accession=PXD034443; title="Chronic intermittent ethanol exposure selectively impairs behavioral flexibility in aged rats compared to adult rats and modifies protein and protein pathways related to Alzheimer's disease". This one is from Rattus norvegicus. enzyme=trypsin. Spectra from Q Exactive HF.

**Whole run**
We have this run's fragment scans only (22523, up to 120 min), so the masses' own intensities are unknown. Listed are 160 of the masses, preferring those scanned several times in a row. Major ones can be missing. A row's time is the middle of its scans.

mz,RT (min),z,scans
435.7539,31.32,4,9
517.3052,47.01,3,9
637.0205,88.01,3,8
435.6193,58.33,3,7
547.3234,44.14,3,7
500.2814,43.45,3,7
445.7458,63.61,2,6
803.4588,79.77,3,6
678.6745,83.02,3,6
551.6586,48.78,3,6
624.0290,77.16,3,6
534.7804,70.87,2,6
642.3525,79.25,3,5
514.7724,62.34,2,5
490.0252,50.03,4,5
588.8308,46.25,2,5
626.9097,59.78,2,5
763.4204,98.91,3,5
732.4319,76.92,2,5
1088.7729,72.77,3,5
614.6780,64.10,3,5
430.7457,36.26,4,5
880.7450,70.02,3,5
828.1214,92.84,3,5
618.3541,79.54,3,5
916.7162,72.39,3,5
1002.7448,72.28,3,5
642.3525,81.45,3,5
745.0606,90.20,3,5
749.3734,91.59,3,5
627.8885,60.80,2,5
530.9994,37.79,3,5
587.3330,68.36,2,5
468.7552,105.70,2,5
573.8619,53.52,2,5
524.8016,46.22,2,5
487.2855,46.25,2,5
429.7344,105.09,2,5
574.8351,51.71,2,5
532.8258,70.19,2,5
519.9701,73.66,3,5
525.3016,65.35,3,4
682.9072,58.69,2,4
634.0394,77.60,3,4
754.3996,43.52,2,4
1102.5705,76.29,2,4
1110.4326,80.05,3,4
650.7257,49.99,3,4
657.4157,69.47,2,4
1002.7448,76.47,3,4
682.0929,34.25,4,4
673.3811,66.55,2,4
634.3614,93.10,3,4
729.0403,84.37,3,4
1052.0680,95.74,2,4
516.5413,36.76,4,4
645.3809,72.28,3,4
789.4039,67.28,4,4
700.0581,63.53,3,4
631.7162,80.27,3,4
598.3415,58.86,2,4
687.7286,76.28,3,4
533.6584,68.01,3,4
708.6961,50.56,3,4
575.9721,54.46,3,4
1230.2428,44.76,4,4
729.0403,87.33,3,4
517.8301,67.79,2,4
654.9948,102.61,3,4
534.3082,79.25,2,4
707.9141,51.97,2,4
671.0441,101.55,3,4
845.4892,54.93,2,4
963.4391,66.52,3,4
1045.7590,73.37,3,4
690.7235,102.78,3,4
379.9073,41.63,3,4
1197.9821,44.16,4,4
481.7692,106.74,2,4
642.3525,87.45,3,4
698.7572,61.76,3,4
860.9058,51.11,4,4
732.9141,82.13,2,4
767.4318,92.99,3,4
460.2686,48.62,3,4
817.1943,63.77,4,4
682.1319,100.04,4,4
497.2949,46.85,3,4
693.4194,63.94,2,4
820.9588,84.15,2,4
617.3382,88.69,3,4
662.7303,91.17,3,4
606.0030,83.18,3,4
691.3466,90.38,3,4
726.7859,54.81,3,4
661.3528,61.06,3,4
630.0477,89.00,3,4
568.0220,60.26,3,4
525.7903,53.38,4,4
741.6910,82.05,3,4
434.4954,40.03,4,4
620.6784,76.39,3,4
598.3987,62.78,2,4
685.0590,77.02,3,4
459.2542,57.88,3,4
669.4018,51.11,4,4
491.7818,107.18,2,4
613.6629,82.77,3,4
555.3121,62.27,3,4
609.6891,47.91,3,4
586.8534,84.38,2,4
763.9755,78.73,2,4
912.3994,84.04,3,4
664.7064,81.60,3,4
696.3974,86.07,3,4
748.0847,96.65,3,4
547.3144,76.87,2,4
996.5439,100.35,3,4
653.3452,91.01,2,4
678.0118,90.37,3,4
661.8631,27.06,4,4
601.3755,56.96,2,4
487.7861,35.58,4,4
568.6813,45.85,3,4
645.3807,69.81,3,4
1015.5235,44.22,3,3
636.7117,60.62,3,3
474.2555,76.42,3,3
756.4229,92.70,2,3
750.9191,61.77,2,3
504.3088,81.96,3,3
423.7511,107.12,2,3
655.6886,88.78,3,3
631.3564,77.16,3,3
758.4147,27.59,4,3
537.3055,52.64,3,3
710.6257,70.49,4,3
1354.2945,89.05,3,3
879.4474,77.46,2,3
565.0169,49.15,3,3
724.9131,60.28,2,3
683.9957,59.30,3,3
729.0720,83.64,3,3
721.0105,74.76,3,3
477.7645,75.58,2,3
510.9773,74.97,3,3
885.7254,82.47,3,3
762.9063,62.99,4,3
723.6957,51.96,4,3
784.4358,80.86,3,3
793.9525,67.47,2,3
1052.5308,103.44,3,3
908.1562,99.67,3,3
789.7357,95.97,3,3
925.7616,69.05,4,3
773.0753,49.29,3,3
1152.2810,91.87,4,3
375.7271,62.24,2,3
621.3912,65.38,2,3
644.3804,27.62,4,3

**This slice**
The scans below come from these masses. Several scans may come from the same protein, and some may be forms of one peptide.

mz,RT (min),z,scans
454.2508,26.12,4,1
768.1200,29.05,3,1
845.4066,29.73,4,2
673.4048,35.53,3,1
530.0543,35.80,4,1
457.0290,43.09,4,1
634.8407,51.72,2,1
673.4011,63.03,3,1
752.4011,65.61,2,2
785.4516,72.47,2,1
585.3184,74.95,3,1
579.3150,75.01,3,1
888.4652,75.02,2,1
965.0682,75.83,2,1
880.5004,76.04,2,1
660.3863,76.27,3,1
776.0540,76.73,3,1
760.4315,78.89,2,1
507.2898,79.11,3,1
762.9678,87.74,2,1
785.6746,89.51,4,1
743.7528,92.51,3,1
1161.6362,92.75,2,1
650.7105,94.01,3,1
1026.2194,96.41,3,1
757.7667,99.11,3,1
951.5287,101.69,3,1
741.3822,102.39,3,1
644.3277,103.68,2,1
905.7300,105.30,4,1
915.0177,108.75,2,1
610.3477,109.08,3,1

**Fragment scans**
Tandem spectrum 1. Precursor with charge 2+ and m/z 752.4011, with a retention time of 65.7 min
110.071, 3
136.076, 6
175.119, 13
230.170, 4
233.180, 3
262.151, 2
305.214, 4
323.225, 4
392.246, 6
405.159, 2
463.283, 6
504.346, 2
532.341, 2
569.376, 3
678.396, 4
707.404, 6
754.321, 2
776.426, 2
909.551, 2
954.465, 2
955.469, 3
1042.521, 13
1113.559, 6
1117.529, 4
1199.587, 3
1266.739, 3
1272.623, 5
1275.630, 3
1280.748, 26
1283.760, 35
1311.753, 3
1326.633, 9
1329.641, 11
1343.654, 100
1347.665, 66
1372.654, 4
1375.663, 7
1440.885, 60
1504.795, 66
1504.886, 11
What each peak is: {"175.119": "y1", "392.246": "b1", "463.283": "b2", "707.404": "b4", "954.465": "b6", "1117.529": "b7", "532.341": "a3", "136.076": "imm(Y)", "305.214": "intact tag"}
Assignment: [TMTpro]-SAPFC[Carbamidomethyl]SYVLR (90%)

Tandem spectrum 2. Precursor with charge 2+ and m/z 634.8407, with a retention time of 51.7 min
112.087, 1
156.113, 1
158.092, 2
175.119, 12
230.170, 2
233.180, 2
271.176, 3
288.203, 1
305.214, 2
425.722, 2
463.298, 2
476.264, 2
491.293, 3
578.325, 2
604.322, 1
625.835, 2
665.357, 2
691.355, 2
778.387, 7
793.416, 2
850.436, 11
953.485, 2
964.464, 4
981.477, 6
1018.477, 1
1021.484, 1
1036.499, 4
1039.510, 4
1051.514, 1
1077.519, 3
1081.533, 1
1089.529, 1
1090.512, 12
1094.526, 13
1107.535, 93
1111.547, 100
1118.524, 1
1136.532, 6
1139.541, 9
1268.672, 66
What each peak is: {"175.119": "y1", "288.203": "y2", "476.264": "y4", "604.322": "y5", "691.355": "y6", "778.387": "y7", "491.293": "b1", "578.325": "b2", "665.357": "b3", "793.416": "b4", "850.436": "b5", "981.477": "b6", "158.092": "y1-NH3", "271.176": "y2-NH3", "463.298": "a1", "953.485": "a6", "625.835": "precursor-H2O(2+)", "1268.672": "precursor", "112.087": "imm(R-NH3)", "305.214": "intact tag"}
Assignment: [TMTpro]-WSSQGMLR (99%)

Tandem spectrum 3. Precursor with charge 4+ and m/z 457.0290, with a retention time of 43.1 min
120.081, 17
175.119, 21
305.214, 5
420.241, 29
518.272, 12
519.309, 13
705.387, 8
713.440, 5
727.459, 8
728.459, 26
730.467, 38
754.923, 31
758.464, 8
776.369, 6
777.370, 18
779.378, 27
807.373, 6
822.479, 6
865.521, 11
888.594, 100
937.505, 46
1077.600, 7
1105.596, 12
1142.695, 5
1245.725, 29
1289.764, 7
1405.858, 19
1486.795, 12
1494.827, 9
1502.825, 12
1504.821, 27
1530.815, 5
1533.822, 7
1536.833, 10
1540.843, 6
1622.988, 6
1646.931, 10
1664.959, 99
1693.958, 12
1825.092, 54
What each peak is: {"175.119": "y1", "888.594": "y5", "1405.858": "y9", "420.241": "b1", "519.309": "b2", "822.479": "b4", "937.505": "b5", "1105.596": "b7", "1142.695": "y7-NH3", "1289.764": "y8-NH3", "1077.600": "a7", "1825.092": "precursor", "518.272": "internal VFRD", "120.081": "imm(F)", "305.214": "intact tag"}
Assignment: [TMTpro]-DVFRDPALK[TMTpro]R (99%)

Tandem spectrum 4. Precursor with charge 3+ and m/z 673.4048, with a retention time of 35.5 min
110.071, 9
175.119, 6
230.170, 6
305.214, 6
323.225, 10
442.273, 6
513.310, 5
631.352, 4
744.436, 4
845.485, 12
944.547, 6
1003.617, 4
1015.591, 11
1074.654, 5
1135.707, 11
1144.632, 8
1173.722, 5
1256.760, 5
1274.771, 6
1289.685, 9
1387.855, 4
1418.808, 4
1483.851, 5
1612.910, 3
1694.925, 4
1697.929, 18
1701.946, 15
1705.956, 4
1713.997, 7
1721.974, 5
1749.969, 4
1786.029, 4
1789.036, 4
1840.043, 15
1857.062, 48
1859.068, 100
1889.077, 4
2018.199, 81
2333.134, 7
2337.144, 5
What each peak is: {"175.119": "y1", "631.352": "y5", "744.436": "y6", "845.485": "y7", "944.547": "y8", "1015.591": "y9", "1144.632": "y10", "442.273": "b1", "1003.617": "b3", "1074.654": "b4", "1173.722": "b5", "1274.771": "b6", "1387.855": "b7", "1256.760": "b6-H2O", "2018.199": "precursor", "110.071": "imm(H)", "305.214": "intact tag"}
Assignment: [TMTpro]-HK[TMTpro]EAVTILSQQR (99%)

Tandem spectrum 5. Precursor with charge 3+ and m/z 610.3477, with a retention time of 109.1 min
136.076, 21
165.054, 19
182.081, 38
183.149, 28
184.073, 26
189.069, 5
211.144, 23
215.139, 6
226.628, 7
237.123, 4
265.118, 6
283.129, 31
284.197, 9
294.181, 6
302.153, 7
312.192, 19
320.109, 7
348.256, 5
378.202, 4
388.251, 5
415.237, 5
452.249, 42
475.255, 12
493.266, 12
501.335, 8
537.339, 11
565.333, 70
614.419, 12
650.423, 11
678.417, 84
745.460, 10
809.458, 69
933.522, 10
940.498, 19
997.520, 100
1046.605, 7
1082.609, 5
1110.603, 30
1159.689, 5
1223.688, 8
What each peak is: {"182.081": "y1", "283.129": "y2", "493.266": "y4", "452.249": "b1", "565.333": "b2", "678.417": "b3", "809.458": "b4", "940.498": "b5", "997.520": "b6", "1110.603": "b7", "1223.688": "b8", "265.118": "y2-H2O", "378.202": "y3-H2O", "475.255": "y4-H2O", "501.335": "b2-CH4SO", "614.419": "b3-CH4SO", "745.460": "b4-CH4SO", "933.522": "b6-CH4SO", "1046.605": "b7-CH4SO", "1159.689": "b8-CH4SO", "537.339": "a2", "650.423": "a3", "1082.609": "a7", "183.149": "internal LP-CO", "189.069": "internal MG", "211.144": "internal LP", "215.139": "internal LT", "284.197": "internal GLL", "294.181": "internal PLT-H2O", "302.153": "internal MGL", "312.192": "internal PLT", "320.109": "internal MMG", "415.237": "internal MGLL", "136.076": "imm(Y)"}
Assignment: [TMTpro]-M[Oxidation]LLMMGLLLPLTY (99%)

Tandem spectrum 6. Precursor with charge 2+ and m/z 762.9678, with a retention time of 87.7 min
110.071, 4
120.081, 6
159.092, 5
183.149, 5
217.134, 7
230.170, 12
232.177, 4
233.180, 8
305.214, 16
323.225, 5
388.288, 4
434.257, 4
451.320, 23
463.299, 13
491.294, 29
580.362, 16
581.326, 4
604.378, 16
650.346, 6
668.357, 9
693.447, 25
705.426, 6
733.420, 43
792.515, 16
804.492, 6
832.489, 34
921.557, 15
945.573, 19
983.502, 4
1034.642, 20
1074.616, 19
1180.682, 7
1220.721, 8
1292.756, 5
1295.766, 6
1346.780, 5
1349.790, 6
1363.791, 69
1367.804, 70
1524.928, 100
What each peak is: {"451.320": "y1", "580.362": "y2", "693.447": "y3", "792.515": "y4", "921.557": "y5", "1034.642": "y6", "491.294": "b1", "604.378": "b2", "733.420": "b3", "832.489": "b4", "945.573": "b5", "1074.616": "b6", "463.299": "a1", "705.426": "a3", "804.492": "a4", "1524.928": "precursor", "159.092": "imm(W)", "305.214": "intact tag"}
Assignment: [TMTpro]-WLEVLEK[TMTpro] (99%)

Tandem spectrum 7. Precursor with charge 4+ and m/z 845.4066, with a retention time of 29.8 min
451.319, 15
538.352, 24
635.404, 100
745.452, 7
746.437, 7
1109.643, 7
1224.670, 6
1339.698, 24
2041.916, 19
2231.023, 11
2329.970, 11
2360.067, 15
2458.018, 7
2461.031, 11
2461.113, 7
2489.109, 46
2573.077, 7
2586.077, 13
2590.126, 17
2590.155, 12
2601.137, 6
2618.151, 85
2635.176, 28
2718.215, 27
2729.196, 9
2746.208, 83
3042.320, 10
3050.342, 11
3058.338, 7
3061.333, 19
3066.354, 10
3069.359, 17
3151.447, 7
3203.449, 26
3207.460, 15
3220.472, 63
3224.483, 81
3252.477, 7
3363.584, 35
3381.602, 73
What each peak is: {"451.319": "y1", "538.352": "y2", "635.404": "y3", "1109.643": "b5", "1224.670": "b6", "1339.698": "b7", "745.452": "y4-H2O", "746.437": "y4-NH3"}
Assignment: [TMTpro]-K[TMTpro]AGEDDDEREC[Carbamidomethyl]GEEEEEQPSK[TMTpro] (90%)

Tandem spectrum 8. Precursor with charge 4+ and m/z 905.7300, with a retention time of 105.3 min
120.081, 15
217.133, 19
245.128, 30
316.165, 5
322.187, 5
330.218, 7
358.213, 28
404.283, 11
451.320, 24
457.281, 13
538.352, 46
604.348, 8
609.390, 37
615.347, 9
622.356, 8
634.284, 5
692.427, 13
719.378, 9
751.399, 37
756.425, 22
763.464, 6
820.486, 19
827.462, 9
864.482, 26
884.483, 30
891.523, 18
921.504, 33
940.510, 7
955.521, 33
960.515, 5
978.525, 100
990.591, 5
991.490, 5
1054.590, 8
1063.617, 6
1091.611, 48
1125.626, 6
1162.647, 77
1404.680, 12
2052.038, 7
What each peak is: {"451.320": "y1", "538.352": "y2", "609.390": "y3", "756.425": "y4", "827.462": "y5", "884.483": "y6", "955.521": "y7", "1054.590": "y8", "1125.626": "y9", "404.283": "b1", "622.356": "b3", "751.399": "b4", "864.482": "b5", "921.504": "b6", "978.525": "b7", "1091.611": "b8", "1162.647": "b9", "692.427": "y4-CH4SO", "763.464": "y5-CH4SO", "820.486": "y6-CH4SO", "891.523": "y7-CH4SO", "990.591": "y8-CH4SO", "604.348": "b3-H2O", "960.515": "b7-H2O", "1063.617": "a8", "217.133": "internal PF-CO", "245.128": "internal PF", "316.165": "internal APF", "358.213": "internal PFI", "457.281": "internal PFIV", "719.378": "internal PFIVFD", "120.081": "imm(F)"}
Assignment: [TMTpro]-VSMELGGLAPFIVFDSANVDQAVAGAM[Oxidation]ASK[TMTpro] (99%)

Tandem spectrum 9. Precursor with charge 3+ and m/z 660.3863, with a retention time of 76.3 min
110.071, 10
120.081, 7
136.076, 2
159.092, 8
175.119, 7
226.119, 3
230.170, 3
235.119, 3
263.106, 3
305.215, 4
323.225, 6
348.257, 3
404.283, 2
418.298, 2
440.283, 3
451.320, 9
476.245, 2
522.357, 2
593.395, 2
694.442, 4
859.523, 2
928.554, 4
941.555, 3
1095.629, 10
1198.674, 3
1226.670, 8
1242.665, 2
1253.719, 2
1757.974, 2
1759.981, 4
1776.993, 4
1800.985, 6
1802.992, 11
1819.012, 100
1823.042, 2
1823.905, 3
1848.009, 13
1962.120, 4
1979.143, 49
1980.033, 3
What each peak is: {"175.119": "y1", "476.245": "y4", "418.298": "b1", "1979.143": "precursor", "120.081": "imm(F)", "305.215": "intact tag"}
Assignment: [TMTpro]-LK[TMTpro]ELIFEETAR, carrying a sodium ion in place of a proton (+21.982 Da) at an undetermined site (40%) / something unlisted (60%)

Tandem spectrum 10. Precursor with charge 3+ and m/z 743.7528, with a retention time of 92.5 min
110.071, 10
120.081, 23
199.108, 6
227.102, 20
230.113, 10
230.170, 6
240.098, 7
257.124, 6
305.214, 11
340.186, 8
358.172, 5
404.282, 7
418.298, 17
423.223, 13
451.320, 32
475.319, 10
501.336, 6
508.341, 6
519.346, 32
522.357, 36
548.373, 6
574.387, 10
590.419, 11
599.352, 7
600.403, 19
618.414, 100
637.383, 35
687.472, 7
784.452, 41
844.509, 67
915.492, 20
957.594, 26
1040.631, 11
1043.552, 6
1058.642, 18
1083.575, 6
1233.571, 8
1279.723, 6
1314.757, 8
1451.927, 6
What each peak is: {"451.320": "y1", "522.357": "y2", "637.383": "y3", "784.452": "y4", "915.492": "y5", "1043.552": "y6", "418.298": "b1", "519.346": "b2", "618.414": "b3", "844.509": "b5", "957.594": "b6", "1058.642": "b7", "1314.757": "b9", "501.336": "b2-H2O", "600.403": "b3-H2O", "1040.631": "b7-H2O", "590.419": "a3", "199.108": "internal PE-CO", "227.102": "internal PE", "230.113": "internal TQ", "257.124": "internal QQ", "340.186": "internal PEL", "358.172": "internal TQQ", "120.081": "imm(F)", "305.214": "intact tag"}
Assignment: [TMTpro]-LTVPELTQQMFDAK[TMTpro] (99%)

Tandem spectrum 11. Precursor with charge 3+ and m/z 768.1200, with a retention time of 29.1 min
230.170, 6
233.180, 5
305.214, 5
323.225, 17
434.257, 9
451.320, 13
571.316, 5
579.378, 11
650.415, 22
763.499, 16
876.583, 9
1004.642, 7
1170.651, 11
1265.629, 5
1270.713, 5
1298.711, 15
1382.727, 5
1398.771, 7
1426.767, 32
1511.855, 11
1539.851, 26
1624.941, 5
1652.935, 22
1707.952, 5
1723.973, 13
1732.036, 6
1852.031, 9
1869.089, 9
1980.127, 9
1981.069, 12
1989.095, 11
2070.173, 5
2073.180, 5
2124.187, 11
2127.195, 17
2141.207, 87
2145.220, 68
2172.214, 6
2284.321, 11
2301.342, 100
What each peak is: no assignments
Assignment: no reliable match

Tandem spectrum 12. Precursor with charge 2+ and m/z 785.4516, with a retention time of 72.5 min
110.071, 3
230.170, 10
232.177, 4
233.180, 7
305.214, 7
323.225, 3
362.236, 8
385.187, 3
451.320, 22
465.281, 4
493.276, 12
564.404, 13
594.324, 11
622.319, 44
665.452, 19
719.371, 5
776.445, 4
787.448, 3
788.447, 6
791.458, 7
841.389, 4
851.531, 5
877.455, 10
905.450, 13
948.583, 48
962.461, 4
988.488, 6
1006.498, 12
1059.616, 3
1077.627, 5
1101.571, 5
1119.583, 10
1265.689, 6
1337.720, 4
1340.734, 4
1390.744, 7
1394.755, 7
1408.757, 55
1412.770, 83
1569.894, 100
What each peak is: {"451.320": "y1", "564.404": "y2", "665.452": "y3", "851.531": "y4", "948.583": "y5", "1077.627": "y6", "362.236": "b1", "493.276": "b2", "622.319": "b3", "719.371": "b4", "905.450": "b5", "1006.498": "b6", "1119.583": "b7", "1059.616": "y6-H2O", "988.488": "b6-H2O", "1101.571": "b7-H2O", "465.281": "a2", "594.324": "a3", "877.455": "a5", "776.445": "precursor-H2O(2+)", "1569.894": "precursor", "385.187": "internal PWT", "305.214": "intact tag"}
Assignment: [TMTpro]-GMEPWTLK[TMTpro] (99%)

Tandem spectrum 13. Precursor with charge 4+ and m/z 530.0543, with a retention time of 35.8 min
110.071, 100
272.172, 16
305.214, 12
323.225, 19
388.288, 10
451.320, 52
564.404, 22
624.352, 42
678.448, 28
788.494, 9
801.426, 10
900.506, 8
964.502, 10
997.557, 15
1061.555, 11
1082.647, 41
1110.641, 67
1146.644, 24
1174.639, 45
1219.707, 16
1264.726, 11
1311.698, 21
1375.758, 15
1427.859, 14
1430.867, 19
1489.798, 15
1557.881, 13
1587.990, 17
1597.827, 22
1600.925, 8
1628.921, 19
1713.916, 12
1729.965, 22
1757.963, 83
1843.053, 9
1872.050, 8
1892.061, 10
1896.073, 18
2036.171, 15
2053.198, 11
What each peak is: {"451.320": "y1", "564.404": "y2", "678.448": "y3", "964.502": "b5", "1061.555": "b6", "1174.639": "b7", "1311.698": "b8", "788.494": "y4-H2O", "900.506": "b5-CH4SO", "997.557": "b6-CH4SO", "1110.641": "b7-CH4SO", "1375.758": "b9-CH4SO", "1489.798": "b10-CH4SO", "1146.644": "a7", "110.071": "imm(H)", "305.214": "intact tag"}
Assignment: [TMTpro]-MRPQM[Oxidation]PIHQNLK[TMTpro] (50%) / [TMTpro]-M[Oxidation]RPQMPIHQNLK[TMTpro] (45%)
The doubt is over which residue is modified.

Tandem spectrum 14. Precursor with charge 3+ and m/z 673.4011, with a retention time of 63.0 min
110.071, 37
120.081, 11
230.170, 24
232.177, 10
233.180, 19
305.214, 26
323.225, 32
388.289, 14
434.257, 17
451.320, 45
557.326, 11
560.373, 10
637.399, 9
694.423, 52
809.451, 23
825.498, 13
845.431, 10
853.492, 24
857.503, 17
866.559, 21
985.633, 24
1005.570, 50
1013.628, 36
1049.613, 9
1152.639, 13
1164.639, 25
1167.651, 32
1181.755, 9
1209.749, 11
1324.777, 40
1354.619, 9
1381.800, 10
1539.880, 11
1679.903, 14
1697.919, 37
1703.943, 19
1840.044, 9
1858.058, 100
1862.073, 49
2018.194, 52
What each peak is: {"451.320": "y1", "637.399": "y2", "694.423": "y3", "809.451": "y4", "1005.570": "y6", "1152.639": "y7", "434.257": "b1", "866.559": "b2", "1013.628": "b3", "1209.749": "b5", "1324.777": "b6", "1381.800": "b7", "985.633": "a3", "1181.755": "a5", "2018.194": "precursor", "120.081": "imm(F)", "305.214": "intact tag"}
Assignment: [TMTpro]-EK[TMTpro]FPVN[Deamidated]GWK[TMTpro] (99%)

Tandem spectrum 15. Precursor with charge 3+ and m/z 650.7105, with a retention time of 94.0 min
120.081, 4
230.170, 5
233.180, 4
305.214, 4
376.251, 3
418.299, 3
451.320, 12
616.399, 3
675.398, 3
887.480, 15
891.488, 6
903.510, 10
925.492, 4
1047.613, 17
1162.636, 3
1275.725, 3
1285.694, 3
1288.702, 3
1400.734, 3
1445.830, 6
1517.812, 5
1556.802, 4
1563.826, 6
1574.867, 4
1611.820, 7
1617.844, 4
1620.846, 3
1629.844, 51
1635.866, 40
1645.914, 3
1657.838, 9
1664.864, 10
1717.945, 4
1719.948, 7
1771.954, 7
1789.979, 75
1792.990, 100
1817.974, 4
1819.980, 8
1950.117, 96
What each peak is: {"451.320": "y1", "1162.636": "y7", "1275.725": "y8", "1445.830": "y10", "1574.867": "y11", "376.251": "b1", "675.398": "b4", "925.492": "b6", "1400.734": "b10", "1950.117": "precursor", "120.081": "imm(F)", "305.214": "intact tag"}
Assignment: [TMTpro]-AEGILDVFQTVK[TMTpro] with a sodium ion in place of a proton (+21.982 Da); the site is not settled (40%) / something unlisted (60%)

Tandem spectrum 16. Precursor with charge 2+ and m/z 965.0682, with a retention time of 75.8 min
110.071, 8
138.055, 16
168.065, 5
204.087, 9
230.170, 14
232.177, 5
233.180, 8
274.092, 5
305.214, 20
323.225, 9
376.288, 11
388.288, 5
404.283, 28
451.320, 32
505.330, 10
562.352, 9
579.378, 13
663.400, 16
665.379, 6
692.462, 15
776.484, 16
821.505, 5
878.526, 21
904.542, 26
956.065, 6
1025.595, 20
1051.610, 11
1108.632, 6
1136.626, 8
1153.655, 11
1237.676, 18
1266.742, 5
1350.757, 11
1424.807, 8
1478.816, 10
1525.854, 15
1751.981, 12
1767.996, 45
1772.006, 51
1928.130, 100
What each peak is: {"451.320": "y1", "579.378": "y2", "692.462": "y3", "821.505": "y4", "878.526": "y5", "1025.595": "y6", "1153.655": "y7", "1266.742": "y8", "1424.807": "y10", "1525.854": "y11", "404.283": "b1", "505.330": "b2", "562.352": "b3", "663.400": "b4", "776.484": "b5", "904.542": "b6", "1051.610": "b7", "1108.632": "b8", "1237.676": "b9", "1350.757": "b10", "1478.816": "b11", "1136.626": "y7-NH3", "376.288": "a1", "956.065": "precursor-H2O(2+)", "305.214": "intact tag"}
Assignment: [TMTpro]-VTGTLQFGELQK[TMTpro] (99%)

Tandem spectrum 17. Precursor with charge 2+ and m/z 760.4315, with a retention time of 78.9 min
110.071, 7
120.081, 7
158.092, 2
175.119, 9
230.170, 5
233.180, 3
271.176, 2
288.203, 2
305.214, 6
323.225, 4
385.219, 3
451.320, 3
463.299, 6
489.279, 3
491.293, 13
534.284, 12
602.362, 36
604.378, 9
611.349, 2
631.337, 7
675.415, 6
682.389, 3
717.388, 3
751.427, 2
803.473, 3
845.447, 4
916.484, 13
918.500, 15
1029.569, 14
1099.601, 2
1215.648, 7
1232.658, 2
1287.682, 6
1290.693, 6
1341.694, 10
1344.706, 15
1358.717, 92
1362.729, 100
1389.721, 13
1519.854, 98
What each peak is: {"175.119": "y1", "288.203": "y2", "489.279": "y4", "602.362": "y5", "717.388": "y6", "845.447": "y7", "916.484": "y8", "1029.569": "y9", "491.293": "b1", "604.378": "b2", "675.415": "b3", "803.473": "b4", "918.500": "b5", "1232.658": "b8", "158.092": "y1-NH3", "271.176": "y2-NH3", "385.219": "y3-NH3", "463.299": "a1", "751.427": "precursor-H2O(2+)", "1519.854": "precursor", "305.214": "intact tag"}
Assignment: [TMTpro]-WIAQDLSNLR (99%)

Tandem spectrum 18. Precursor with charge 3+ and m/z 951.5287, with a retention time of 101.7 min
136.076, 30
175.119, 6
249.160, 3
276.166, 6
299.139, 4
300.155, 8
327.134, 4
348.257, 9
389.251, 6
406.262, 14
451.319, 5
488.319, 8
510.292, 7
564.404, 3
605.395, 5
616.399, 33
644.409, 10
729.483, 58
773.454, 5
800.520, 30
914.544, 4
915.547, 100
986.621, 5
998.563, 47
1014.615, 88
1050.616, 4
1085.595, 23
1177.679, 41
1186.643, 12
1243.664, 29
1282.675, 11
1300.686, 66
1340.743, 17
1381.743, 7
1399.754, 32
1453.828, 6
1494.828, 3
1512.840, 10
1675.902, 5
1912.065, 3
What each peak is: {"175.119": "y1", "276.166": "y2", "389.251": "y3", "488.319": "y4", "644.409": "y6", "773.454": "y7", "998.563": "y9", "1085.595": "y10", "1186.643": "y11", "1243.664": "y12", "1300.686": "y13", "1399.754": "y14", "1512.840": "y15", "1675.902": "y16", "406.262": "b1", "616.399": "b3", "729.483": "b4", "800.520": "b5", "915.547": "b6", "1014.615": "b7", "1177.679": "b8", "1340.743": "b9", "1453.828": "b10", "1282.675": "y13-H2O", "1381.743": "y14-H2O", "1494.828": "y15-H2O", "986.621": "a7", "299.139": "internal YY-CO", "300.155": "internal IAD", "327.134": "internal YY", "510.292": "internal PLIAD", "136.076": "imm(Y)"}
Assignment: [TMTpro]-TPLIADVYYIVGGTSPQEGVVITR (99%)

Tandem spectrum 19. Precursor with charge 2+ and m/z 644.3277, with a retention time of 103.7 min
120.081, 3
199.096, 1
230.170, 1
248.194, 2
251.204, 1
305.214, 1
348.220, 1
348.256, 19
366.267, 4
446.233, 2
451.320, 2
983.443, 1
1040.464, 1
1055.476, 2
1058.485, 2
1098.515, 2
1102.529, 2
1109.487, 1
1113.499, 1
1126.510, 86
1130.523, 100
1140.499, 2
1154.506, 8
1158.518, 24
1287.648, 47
What each peak is: no assignments
Assignment: no confident match

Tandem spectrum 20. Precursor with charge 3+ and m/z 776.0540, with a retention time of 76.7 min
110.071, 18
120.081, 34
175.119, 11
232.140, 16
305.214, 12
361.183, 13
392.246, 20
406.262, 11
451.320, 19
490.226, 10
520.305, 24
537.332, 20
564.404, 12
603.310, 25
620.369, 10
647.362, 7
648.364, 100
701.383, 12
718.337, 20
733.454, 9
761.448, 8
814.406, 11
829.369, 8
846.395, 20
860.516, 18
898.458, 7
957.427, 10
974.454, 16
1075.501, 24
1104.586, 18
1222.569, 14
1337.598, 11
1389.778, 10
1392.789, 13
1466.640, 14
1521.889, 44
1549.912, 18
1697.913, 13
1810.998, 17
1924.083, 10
What each peak is: {"175.119": "y1", "232.140": "y2", "361.183": "y3", "490.226": "y4", "603.310": "y5", "718.337": "y6", "846.395": "y7", "974.454": "y8", "1075.501": "y9", "1222.569": "y10", "1337.598": "y11", "1466.640": "y12", "406.262": "b1", "520.305": "b2", "648.364": "b3", "761.448": "b4", "860.516": "b5", "1104.586": "b7", "829.369": "y7-NH3", "957.427": "y8-NH3", "620.369": "a3", "733.454": "a4", "120.081": "imm(F)", "305.214": "intact tag"}
Assignment: [TMTpro]-TNQLVEDFTQQDLEEGR (99%)

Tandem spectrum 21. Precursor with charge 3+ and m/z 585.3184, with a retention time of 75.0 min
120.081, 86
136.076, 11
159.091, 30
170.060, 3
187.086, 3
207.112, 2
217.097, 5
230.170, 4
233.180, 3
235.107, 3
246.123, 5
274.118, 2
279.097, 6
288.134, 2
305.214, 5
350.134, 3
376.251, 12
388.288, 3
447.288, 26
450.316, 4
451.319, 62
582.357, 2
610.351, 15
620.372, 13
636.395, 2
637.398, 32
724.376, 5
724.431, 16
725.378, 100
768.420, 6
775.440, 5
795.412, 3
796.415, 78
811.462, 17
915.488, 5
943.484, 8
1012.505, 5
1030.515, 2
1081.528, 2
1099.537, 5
What each peak is: {"451.319": "y1", "637.398": "y2", "724.431": "y3", "811.462": "y4", "376.251": "b1", "447.288": "b2", "610.351": "b3", "725.378": "b4", "796.415": "b5", "943.484": "b6", "1030.515": "b7", "620.372": "y2-NH3", "1012.505": "b7-H2O", "1099.537": "b8-H2O", "582.357": "a3", "768.420": "a5", "915.488": "a6", "207.112": "internal AY-CO", "235.107": "internal AY", "246.123": "internal SW-CO", "274.118": "internal SW", "279.097": "internal YD", "350.134": "internal AYD", "120.081": "imm(F)", "136.076": "imm(Y)", "159.091": "imm(W)", "305.214": "intact tag"}
Assignment: [TMTpro]-AAYDAFSSWK[TMTpro] (99%)

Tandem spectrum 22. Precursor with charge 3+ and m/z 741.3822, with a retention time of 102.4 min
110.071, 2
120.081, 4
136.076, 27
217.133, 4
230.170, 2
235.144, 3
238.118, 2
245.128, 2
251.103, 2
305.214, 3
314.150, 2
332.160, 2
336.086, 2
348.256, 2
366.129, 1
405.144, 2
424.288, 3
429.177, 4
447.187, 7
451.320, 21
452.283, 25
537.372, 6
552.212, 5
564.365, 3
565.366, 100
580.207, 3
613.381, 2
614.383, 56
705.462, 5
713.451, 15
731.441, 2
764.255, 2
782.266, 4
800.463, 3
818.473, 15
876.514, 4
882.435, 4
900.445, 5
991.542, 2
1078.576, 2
What each peak is: {"451.320": "y1", "614.383": "y2", "713.451": "y3", "876.514": "y4", "991.542": "y5", "1078.576": "y6", "452.283": "b1", "565.366": "b2", "900.445": "b5", "882.435": "b5-H2O", "424.288": "a1", "537.372": "a2", "217.133": "internal PF-CO", "245.128": "internal PF", "314.150": "internal SPF-H2O", "332.160": "internal SPF", "336.086": "internal PC[Trioxidation]S", "366.129": "internal SDY", "447.187": "internal PFSD", "580.207": "internal PC[Trioxidation]SPF", "120.081": "imm(F)", "136.076": "imm(Y)", "305.214": "intact tag"}
Assignment: [TMTpro]-FIPC[Trioxidation]SPFSDYVYK[TMTpro] (85%) / something unlisted (15%)

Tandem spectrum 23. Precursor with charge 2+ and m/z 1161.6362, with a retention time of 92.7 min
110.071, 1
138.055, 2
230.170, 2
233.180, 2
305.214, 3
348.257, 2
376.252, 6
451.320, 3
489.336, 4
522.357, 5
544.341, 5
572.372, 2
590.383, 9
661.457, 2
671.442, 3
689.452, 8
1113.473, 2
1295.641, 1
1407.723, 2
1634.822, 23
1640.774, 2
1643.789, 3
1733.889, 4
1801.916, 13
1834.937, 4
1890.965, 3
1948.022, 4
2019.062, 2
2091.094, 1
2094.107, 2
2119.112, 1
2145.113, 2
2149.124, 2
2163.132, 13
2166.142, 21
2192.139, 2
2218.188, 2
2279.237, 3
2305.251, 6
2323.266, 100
What each peak is: {"451.320": "y1", "522.357": "y2", "1407.723": "y9", "376.252": "b1", "489.336": "b2", "590.383": "b3", "689.452": "b4", "572.372": "b3-H2O", "671.442": "b4-H2O", "348.257": "a1", "661.457": "a4", "305.214": "intact tag"}
Assignment: [TMTpro]-ALTVPELTQQMFDAK[TMTpro], carrying a sodium ion in place of a proton (+21.982 Da) at an undetermined site (90%)

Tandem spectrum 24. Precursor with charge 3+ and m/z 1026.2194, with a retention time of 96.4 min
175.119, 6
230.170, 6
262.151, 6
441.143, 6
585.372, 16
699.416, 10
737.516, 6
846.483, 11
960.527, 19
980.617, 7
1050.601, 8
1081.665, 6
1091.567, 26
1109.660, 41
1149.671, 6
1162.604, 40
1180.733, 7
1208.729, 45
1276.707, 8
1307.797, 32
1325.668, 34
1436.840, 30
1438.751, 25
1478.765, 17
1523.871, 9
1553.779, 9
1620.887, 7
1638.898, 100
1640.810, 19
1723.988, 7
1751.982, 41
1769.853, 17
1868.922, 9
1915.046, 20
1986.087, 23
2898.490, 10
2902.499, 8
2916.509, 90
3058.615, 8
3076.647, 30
What each peak is: {"175.119": "y1", "262.151": "y2", "585.372": "y5", "699.416": "y6", "846.483": "y7", "960.527": "y8", "1091.567": "y9", "1162.604": "y10", "1325.668": "y11", "1438.751": "y12", "1553.779": "y13", "1640.810": "y14", "1769.853": "y15", "1868.922": "y16", "737.516": "b1", "980.617": "b3", "1109.660": "b4", "1208.729": "b5", "1307.797": "b6", "1436.840": "b7", "1523.871": "b8", "1638.898": "b9", "1751.982": "b10", "1915.046": "b11", "1986.087": "b12", "1620.887": "b9-H2O", "1081.665": "a4", "1180.733": "a5", "1723.988": "a10", "3076.647": "precursor"}
Assignment: [TMTpro]-K[TMTpro]GWEVVESDLYAMNFNPLISR (99%)

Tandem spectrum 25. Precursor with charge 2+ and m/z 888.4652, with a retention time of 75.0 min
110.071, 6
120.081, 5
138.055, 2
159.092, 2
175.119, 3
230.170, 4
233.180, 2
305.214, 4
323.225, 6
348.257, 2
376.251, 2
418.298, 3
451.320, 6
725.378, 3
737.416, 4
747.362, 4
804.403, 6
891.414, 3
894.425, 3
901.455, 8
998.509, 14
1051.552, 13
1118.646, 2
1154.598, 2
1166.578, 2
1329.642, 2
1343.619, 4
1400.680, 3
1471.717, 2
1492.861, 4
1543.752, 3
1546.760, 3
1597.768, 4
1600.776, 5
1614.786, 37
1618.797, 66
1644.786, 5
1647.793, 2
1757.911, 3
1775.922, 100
What each peak is: {"451.320": "y1", "1166.578": "y7", "1329.642": "y8", "1400.680": "y9", "376.251": "b1", "747.362": "b4", "348.257": "a1", "1775.922": "precursor", "120.081": "imm(F)", "159.092": "imm(W)", "305.214": "intact tag"}
Assignment: [TMTpro]-AAYDAFSSWK[TMTpro] + a sodium ion in place of a proton (+21.982 Da) (site open) (40%) / something unlisted (60%)

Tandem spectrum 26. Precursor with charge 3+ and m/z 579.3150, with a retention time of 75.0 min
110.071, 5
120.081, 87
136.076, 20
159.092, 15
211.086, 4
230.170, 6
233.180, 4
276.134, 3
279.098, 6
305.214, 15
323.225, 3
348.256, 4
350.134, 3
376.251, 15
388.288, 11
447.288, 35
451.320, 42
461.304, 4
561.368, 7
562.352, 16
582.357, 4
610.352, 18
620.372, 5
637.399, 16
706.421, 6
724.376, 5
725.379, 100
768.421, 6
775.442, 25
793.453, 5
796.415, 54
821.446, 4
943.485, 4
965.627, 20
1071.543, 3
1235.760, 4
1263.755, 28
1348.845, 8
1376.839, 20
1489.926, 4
Relative to scan 21, this peptide measures about 18.01 Da lighter. The peaks in common include that scan's b1, b2, b3, b4, b5, b6, y1 and y2. Moved by the same mass: that scan's y3 to 706.421, y4 to 793.453.
What each peak is: {"451.320": "y1", "637.399": "y2", "706.421": "y3", "793.453": "y4", "376.251": "b1", "447.288": "b2", "610.352": "b3", "725.379": "b4", "796.415": "b5", "943.485": "b6", "620.372": "y2-NH3", "775.442": "y4-H2O", "348.256": "a1", "582.357": "a3", "768.421": "a5", "279.098": "internal YD", "350.134": "internal AYD", "120.081": "imm(F)", "136.076": "imm(Y)", "159.092": "imm(W)", "305.214": "intact tag"}
Assignment: [TMTpro]-AAYDAFSS[Dehydrated]WK[TMTpro] (80%) / [TMTpro]-AAYDAFS[Dehydrated]SWK[TMTpro] (10%)
The doubt is over which residue is modified.

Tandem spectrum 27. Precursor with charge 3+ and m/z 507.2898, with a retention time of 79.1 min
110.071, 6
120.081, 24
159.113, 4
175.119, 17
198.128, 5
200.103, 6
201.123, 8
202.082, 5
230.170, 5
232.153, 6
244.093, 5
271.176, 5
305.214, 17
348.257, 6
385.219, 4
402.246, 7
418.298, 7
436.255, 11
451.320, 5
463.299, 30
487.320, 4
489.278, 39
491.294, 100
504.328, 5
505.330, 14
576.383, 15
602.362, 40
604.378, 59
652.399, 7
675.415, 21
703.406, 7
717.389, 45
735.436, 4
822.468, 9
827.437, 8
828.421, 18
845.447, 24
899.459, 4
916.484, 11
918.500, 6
The same neutral mass as scan 17, at another charge and at about the same time. Recurring here: scan 17's b3, b5, y1, y4, y5, y6, y7 and y8.
What each peak is: {"175.119": "y1", "402.246": "y3", "489.278": "y4", "602.362": "y5", "717.389": "y6", "845.447": "y7", "916.484": "y8", "491.294": "b1", "604.378": "b2", "675.415": "b3", "918.500": "b5", "271.176": "y2-NH3", "385.219": "y3-NH3", "827.437": "y7-H2O", "828.421": "y7-NH3", "899.459": "y8-NH3", "463.299": "a1", "576.383": "a2", "200.103": "internal AQ", "201.123": "internal LS", "202.082": "internal SN", "244.093": "internal QD", "305.214": "intact tag"}
Assignment: [TMTpro]-WIAQDLSNLR (99%)

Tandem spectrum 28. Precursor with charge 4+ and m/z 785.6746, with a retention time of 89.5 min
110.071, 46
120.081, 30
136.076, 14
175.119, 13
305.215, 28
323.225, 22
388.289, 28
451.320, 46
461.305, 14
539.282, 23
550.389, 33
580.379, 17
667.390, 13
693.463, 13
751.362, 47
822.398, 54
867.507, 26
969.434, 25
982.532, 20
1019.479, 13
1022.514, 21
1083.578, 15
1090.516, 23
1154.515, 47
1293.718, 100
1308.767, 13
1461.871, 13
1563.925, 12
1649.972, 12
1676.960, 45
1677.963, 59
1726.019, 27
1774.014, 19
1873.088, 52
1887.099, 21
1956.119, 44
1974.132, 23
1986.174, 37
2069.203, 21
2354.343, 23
What each peak is: {"175.119": "y1", "667.390": "y5", "867.507": "y7", "982.532": "y8", "1293.718": "y11", "1726.019": "y12", "1873.088": "y13", "1986.174": "y14", "539.282": "b2", "751.362": "b4", "822.398": "b5", "969.434": "b6", "1154.515": "b8", "1019.479": "b7-CH4SO", "1090.516": "b8-CH4SO", "580.379": "internal FK[TMTpro]", "693.463": "internal LFK[TMTpro]", "110.071": "imm(H)", "120.081": "imm(F)", "305.215": "intact tag"}
Assignment: [TMTpro]-M[Oxidation]SPDAM[Oxidation]NALFK[TMTpro]PTIDSIIEHLR (99%)

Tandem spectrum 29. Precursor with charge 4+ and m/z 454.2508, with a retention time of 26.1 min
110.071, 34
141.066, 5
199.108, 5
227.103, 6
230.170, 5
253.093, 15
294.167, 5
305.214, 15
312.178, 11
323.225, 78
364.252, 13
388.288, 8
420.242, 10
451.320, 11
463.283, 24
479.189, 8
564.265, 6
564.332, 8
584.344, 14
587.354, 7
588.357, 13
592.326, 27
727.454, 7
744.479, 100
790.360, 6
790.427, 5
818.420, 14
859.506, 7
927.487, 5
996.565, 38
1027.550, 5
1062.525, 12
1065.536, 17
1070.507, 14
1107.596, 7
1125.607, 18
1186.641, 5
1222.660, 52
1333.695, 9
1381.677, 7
What each peak is: {"451.320": "y1", "744.479": "y3", "859.506": "y4", "996.565": "y5", "1125.607": "y6", "1222.660": "y7", "463.283": "b2", "592.326": "b3", "818.420": "b5", "1070.507": "b7", "727.454": "y3-NH3", "1107.596": "y6-H2O", "1333.695": "y8-H2O", "564.332": "a3", "790.427": "a5", "199.108": "internal EP-CO", "227.103": "internal EP", "253.093": "internal HD", "294.167": "internal HR", "479.189": "internal PEHD", "110.071": "imm(H)", "305.214": "intact tag"}
Assignment: [TMTpro]-ASEPEHDHRK[TMTpro] (99%)

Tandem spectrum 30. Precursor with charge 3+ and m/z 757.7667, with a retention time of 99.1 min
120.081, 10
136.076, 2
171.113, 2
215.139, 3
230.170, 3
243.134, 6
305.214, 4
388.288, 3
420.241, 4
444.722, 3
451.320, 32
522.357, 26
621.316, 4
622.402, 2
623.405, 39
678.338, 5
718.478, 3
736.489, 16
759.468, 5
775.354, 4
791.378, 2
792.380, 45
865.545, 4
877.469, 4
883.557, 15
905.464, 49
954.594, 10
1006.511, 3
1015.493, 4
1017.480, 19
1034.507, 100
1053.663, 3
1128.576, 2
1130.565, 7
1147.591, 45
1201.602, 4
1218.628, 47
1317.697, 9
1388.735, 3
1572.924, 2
What each peak is: {"451.320": "y1", "522.357": "y2", "623.405": "y3", "736.489": "y4", "883.557": "y5", "954.594": "y6", "1053.663": "y7", "420.241": "b1", "621.316": "b3", "678.338": "b4", "792.380": "b5", "905.464": "b6", "1034.507": "b7", "1147.591": "b8", "1218.628": "b9", "1317.697": "b10", "1388.735": "b11", "718.478": "y4-H2O", "865.545": "y5-H2O", "775.354": "b5-NH3", "1017.480": "b7-NH3", "1130.565": "b8-NH3", "1201.602": "b9-NH3", "877.469": "a6", "1006.511": "a7", "171.113": "internal AV", "215.139": "internal LT", "243.134": "internal LE", "120.081": "imm(F)", "305.214": "intact tag"}
Assignment: [TMTpro]-DSNGNLELAVAFLTAK[TMTpro] (99%)

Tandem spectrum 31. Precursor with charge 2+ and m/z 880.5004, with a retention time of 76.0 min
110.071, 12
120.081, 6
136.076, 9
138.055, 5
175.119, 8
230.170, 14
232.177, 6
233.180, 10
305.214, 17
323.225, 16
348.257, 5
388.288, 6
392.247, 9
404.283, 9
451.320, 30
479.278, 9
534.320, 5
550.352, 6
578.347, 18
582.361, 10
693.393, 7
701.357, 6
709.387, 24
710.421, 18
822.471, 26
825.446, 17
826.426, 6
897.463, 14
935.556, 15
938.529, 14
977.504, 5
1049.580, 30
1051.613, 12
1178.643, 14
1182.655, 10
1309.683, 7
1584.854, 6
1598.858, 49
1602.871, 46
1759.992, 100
What each peak is: {"451.320": "y1", "582.361": "y2", "710.421": "y3", "825.446": "y4", "938.529": "y5", "1051.613": "y6", "1182.655": "y7", "392.247": "b1", "479.278": "b2", "578.347": "b3", "709.387": "b4", "822.471": "b5", "935.556": "b6", "1178.643": "b8", "1309.683": "b9", "693.393": "y3-NH3", "550.352": "a3", "1759.992": "precursor", "305.214": "intact tag"}
Assignment: [TMTpro]-SSVMLLDQMK[TMTpro] (99%)

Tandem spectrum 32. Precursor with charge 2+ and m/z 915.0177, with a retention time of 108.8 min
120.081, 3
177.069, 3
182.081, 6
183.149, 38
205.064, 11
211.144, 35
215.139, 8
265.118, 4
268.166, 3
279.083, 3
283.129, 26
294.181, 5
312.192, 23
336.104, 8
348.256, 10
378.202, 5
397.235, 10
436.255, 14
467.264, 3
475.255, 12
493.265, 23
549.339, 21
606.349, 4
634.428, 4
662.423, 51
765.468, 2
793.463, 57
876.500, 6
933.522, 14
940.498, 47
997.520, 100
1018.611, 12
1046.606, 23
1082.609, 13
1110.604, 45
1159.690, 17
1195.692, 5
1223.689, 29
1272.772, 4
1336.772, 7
The same neutral mass as scan 5, at another charge and at about the same time. A modification may sit on another residue here, which would move the fragments between the two sites. Shared peaks include scan 5's b5, b6, b7, b8, y1, y2 and y4.
What each peak is: {"182.081": "y1", "283.129": "y2", "493.265": "y4", "606.349": "y5", "436.255": "b1", "549.339": "b2", "662.423": "b3", "793.463": "b4", "940.498": "b5", "997.520": "b6", "1110.604": "b7", "1223.689": "b8", "1336.772": "b9", "265.118": "y2-H2O", "378.202": "y3-H2O", "475.255": "y4-H2O", "876.500": "b5-CH4SO", "933.522": "b6-CH4SO", "1046.606": "b7-CH4SO", "1159.690": "b8-CH4SO", "1272.772": "b9-CH4SO", "634.428": "a3", "765.468": "a4", "1082.609": "a7", "1195.692": "a8", "177.069": "internal M[Oxidation]G-CO", "183.149": "internal LP-CO", "205.064": "internal M[Oxidation]G", "211.144": "internal LP", "215.139": "internal LT", "279.083": "internal MM[Oxidation]", "294.181": "internal PLT-H2O", "312.192": "internal PLT", "336.104": "internal MM[Oxidation]G"}
Assignment: [TMTpro]-MLLMM[Oxidation]GLLLPLTY (99%)

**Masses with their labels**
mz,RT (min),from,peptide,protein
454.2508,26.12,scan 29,[TMTpro]-ASEPEHDHRK[TMTpro],Cyc1
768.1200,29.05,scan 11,unassigned,-
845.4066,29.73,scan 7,[TMTpro]-K[TMTpro]AGEDDDEREC[Carbamidomethyl]GEEEEEQPSK[TMTpro],Sart3
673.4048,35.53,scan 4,[TMTpro]-HK[TMTpro]EAVTILSQQR,Gopc
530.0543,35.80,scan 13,[TMTpro]-MRPQM[Oxidation]PIHQNLK[TMTpro] (site uncertain),Mtmr1
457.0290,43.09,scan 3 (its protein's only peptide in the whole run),[TMTpro]-DVFRDPALK[TMTpro]R,Rpl27 (rests on one peptide)
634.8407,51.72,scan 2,[TMTpro]-WSSQGMLR,Hspa12a
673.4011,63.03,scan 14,[TMTpro]-EK[TMTpro]FPVN[Deamidated]GWK[TMTpro],Mtmr1
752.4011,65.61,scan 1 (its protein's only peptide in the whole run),[TMTpro]-SAPFC[Carbamidomethyl]SYVLR,Mboat7 (rests on one peptide)
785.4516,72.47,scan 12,[TMTpro]-GMEPWTLK[TMTpro],Etfdh
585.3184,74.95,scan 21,[TMTpro]-AAYDAFSSWK[TMTpro],Aldh5a1
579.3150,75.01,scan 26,[TMTpro]-AAYDAFSS[Dehydrated]WK[TMTpro] (site uncertain),Aldh5a1
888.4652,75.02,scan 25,"[TMTpro]-AAYDAFSSWK[TMTpro] plus a sodium ion in place of a proton (+21.982 Da), site not determined (only a guess)","Aldh5a1, if the peptide is right"
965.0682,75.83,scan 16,[TMTpro]-VTGTLQFGELQK[TMTpro],Cspg4
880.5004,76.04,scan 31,[TMTpro]-SSVMLLDQMK[TMTpro],Gramd1b
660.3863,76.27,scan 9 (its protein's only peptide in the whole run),[TMTpro]-LK[TMTpro]ELIFEETAR + a sodium ion in place of a proton (+21.982 Da) (site open) (only a guess),"Mapk1, if the peptide is right (rests on one peptide)"
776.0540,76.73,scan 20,[TMTpro]-TNQLVEDFTQQDLEEGR,Cspg4
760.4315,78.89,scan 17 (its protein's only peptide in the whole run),[TMTpro]-WIAQDLSNLR,Prxl2b (rests on one peptide)
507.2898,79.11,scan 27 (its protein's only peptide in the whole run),[TMTpro]-WIAQDLSNLR,Prxl2b (rests on one peptide)
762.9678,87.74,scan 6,[TMTpro]-WLEVLEK[TMTpro],Gopc
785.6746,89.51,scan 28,[TMTpro]-M[Oxidation]SPDAM[Oxidation]NALFK[TMTpro]PTIDSIIEHLR,Hspa12a
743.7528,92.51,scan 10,[TMTpro]-LTVPELTQQMFDAK[TMTpro],Tubb4b (or a close relative)
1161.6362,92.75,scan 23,[TMTpro]-ALTVPELTQQMFDAK[TMTpro] with a sodium ion in place of a proton (+21.982 Da) (unlocalised),Tubb4b (or a close relative)
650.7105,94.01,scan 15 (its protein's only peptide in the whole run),"[TMTpro]-AEGILDVFQTVK[TMTpro] plus a sodium ion in place of a proton (+21.982 Da), site not determined (only a guess)","Ptpra, if the peptide is right (rests on one peptide)"
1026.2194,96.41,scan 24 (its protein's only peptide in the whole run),[TMTpro]-K[TMTpro]GWEVVESDLYAMNFNPLISR,Nqo1 (rests on one peptide)
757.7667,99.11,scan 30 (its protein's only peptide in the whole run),[TMTpro]-DSNGNLELAVAFLTAK[TMTpro],Usp25 (rests on one peptide)
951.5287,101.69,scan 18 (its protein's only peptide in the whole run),[TMTpro]-TPLIADVYYIVGGTSPQEGVVITR,Naaa (rests on one peptide)
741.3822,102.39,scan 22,[TMTpro]-FIPC[Trioxidation]SPFSDYVYK[TMTpro],Dpysl3
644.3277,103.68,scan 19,unassigned,-
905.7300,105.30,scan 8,[TMTpro]-VSMELGGLAPFIVFDSANVDQAVAGAM[Oxidation]ASK[TMTpro],Aldh5a1
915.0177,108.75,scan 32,[TMTpro]-MLLMM[Oxidation]GLLLPLTY,Cyc1
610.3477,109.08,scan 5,[TMTpro]-M[Oxidation]LLMMGLLLPLTY,Cyc1

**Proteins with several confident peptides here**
- Scans 2 and 28: 2 peptides of Heat shock 70 kDa protein 12A (Hspa12a, A0A8I6A691). These scans cover residues 451-480 of its 691 residues.
- Scans 4 and 6: 2 peptides of Golgi-associated PDZ and coiled-coil motif-containing protein (Gopc, A0A8I5ZTW6). These scans cover residues 34-40 and 350-361 of its 463 residues.
- Scans 5, 29 and 32: 2 peptides of Cytochrome c-1 (Cyc1, D3ZFQ8). These scans cover residues 278-287 and 293-305 of its 326 residues.
- Scans 8, 21 and 26: 2 peptides of Succinate-semialdehyde dehydrogenase, mitochondrial (Aldh5a1, P51650). These scans cover residues 92-101 and 291-320 of its 523 residues. Scan 25 may belong here too.
- Scans 10 and 23: 2 peptides of Tubulin beta-4B chain (Tubb4b, Q6P9T8). These scans cover residues 283-297 of its 445 residues. Each could also come from a close relative.
- Scans 13 and 14: 2 peptides of phosphatidylinositol-3,5-bisphosphate 3-phosphatase (Mtmr1, A0A8I5Y1D5). These scans cover residues 244-252 and 632-643 of its 689 residues.
- Scans 16 and 20: 2 peptides of Chondroitin sulfate proteoglycan 4 (Cspg4, Q00657). These scans cover residues 704-715 and 2110-2126 of its 2326 residues.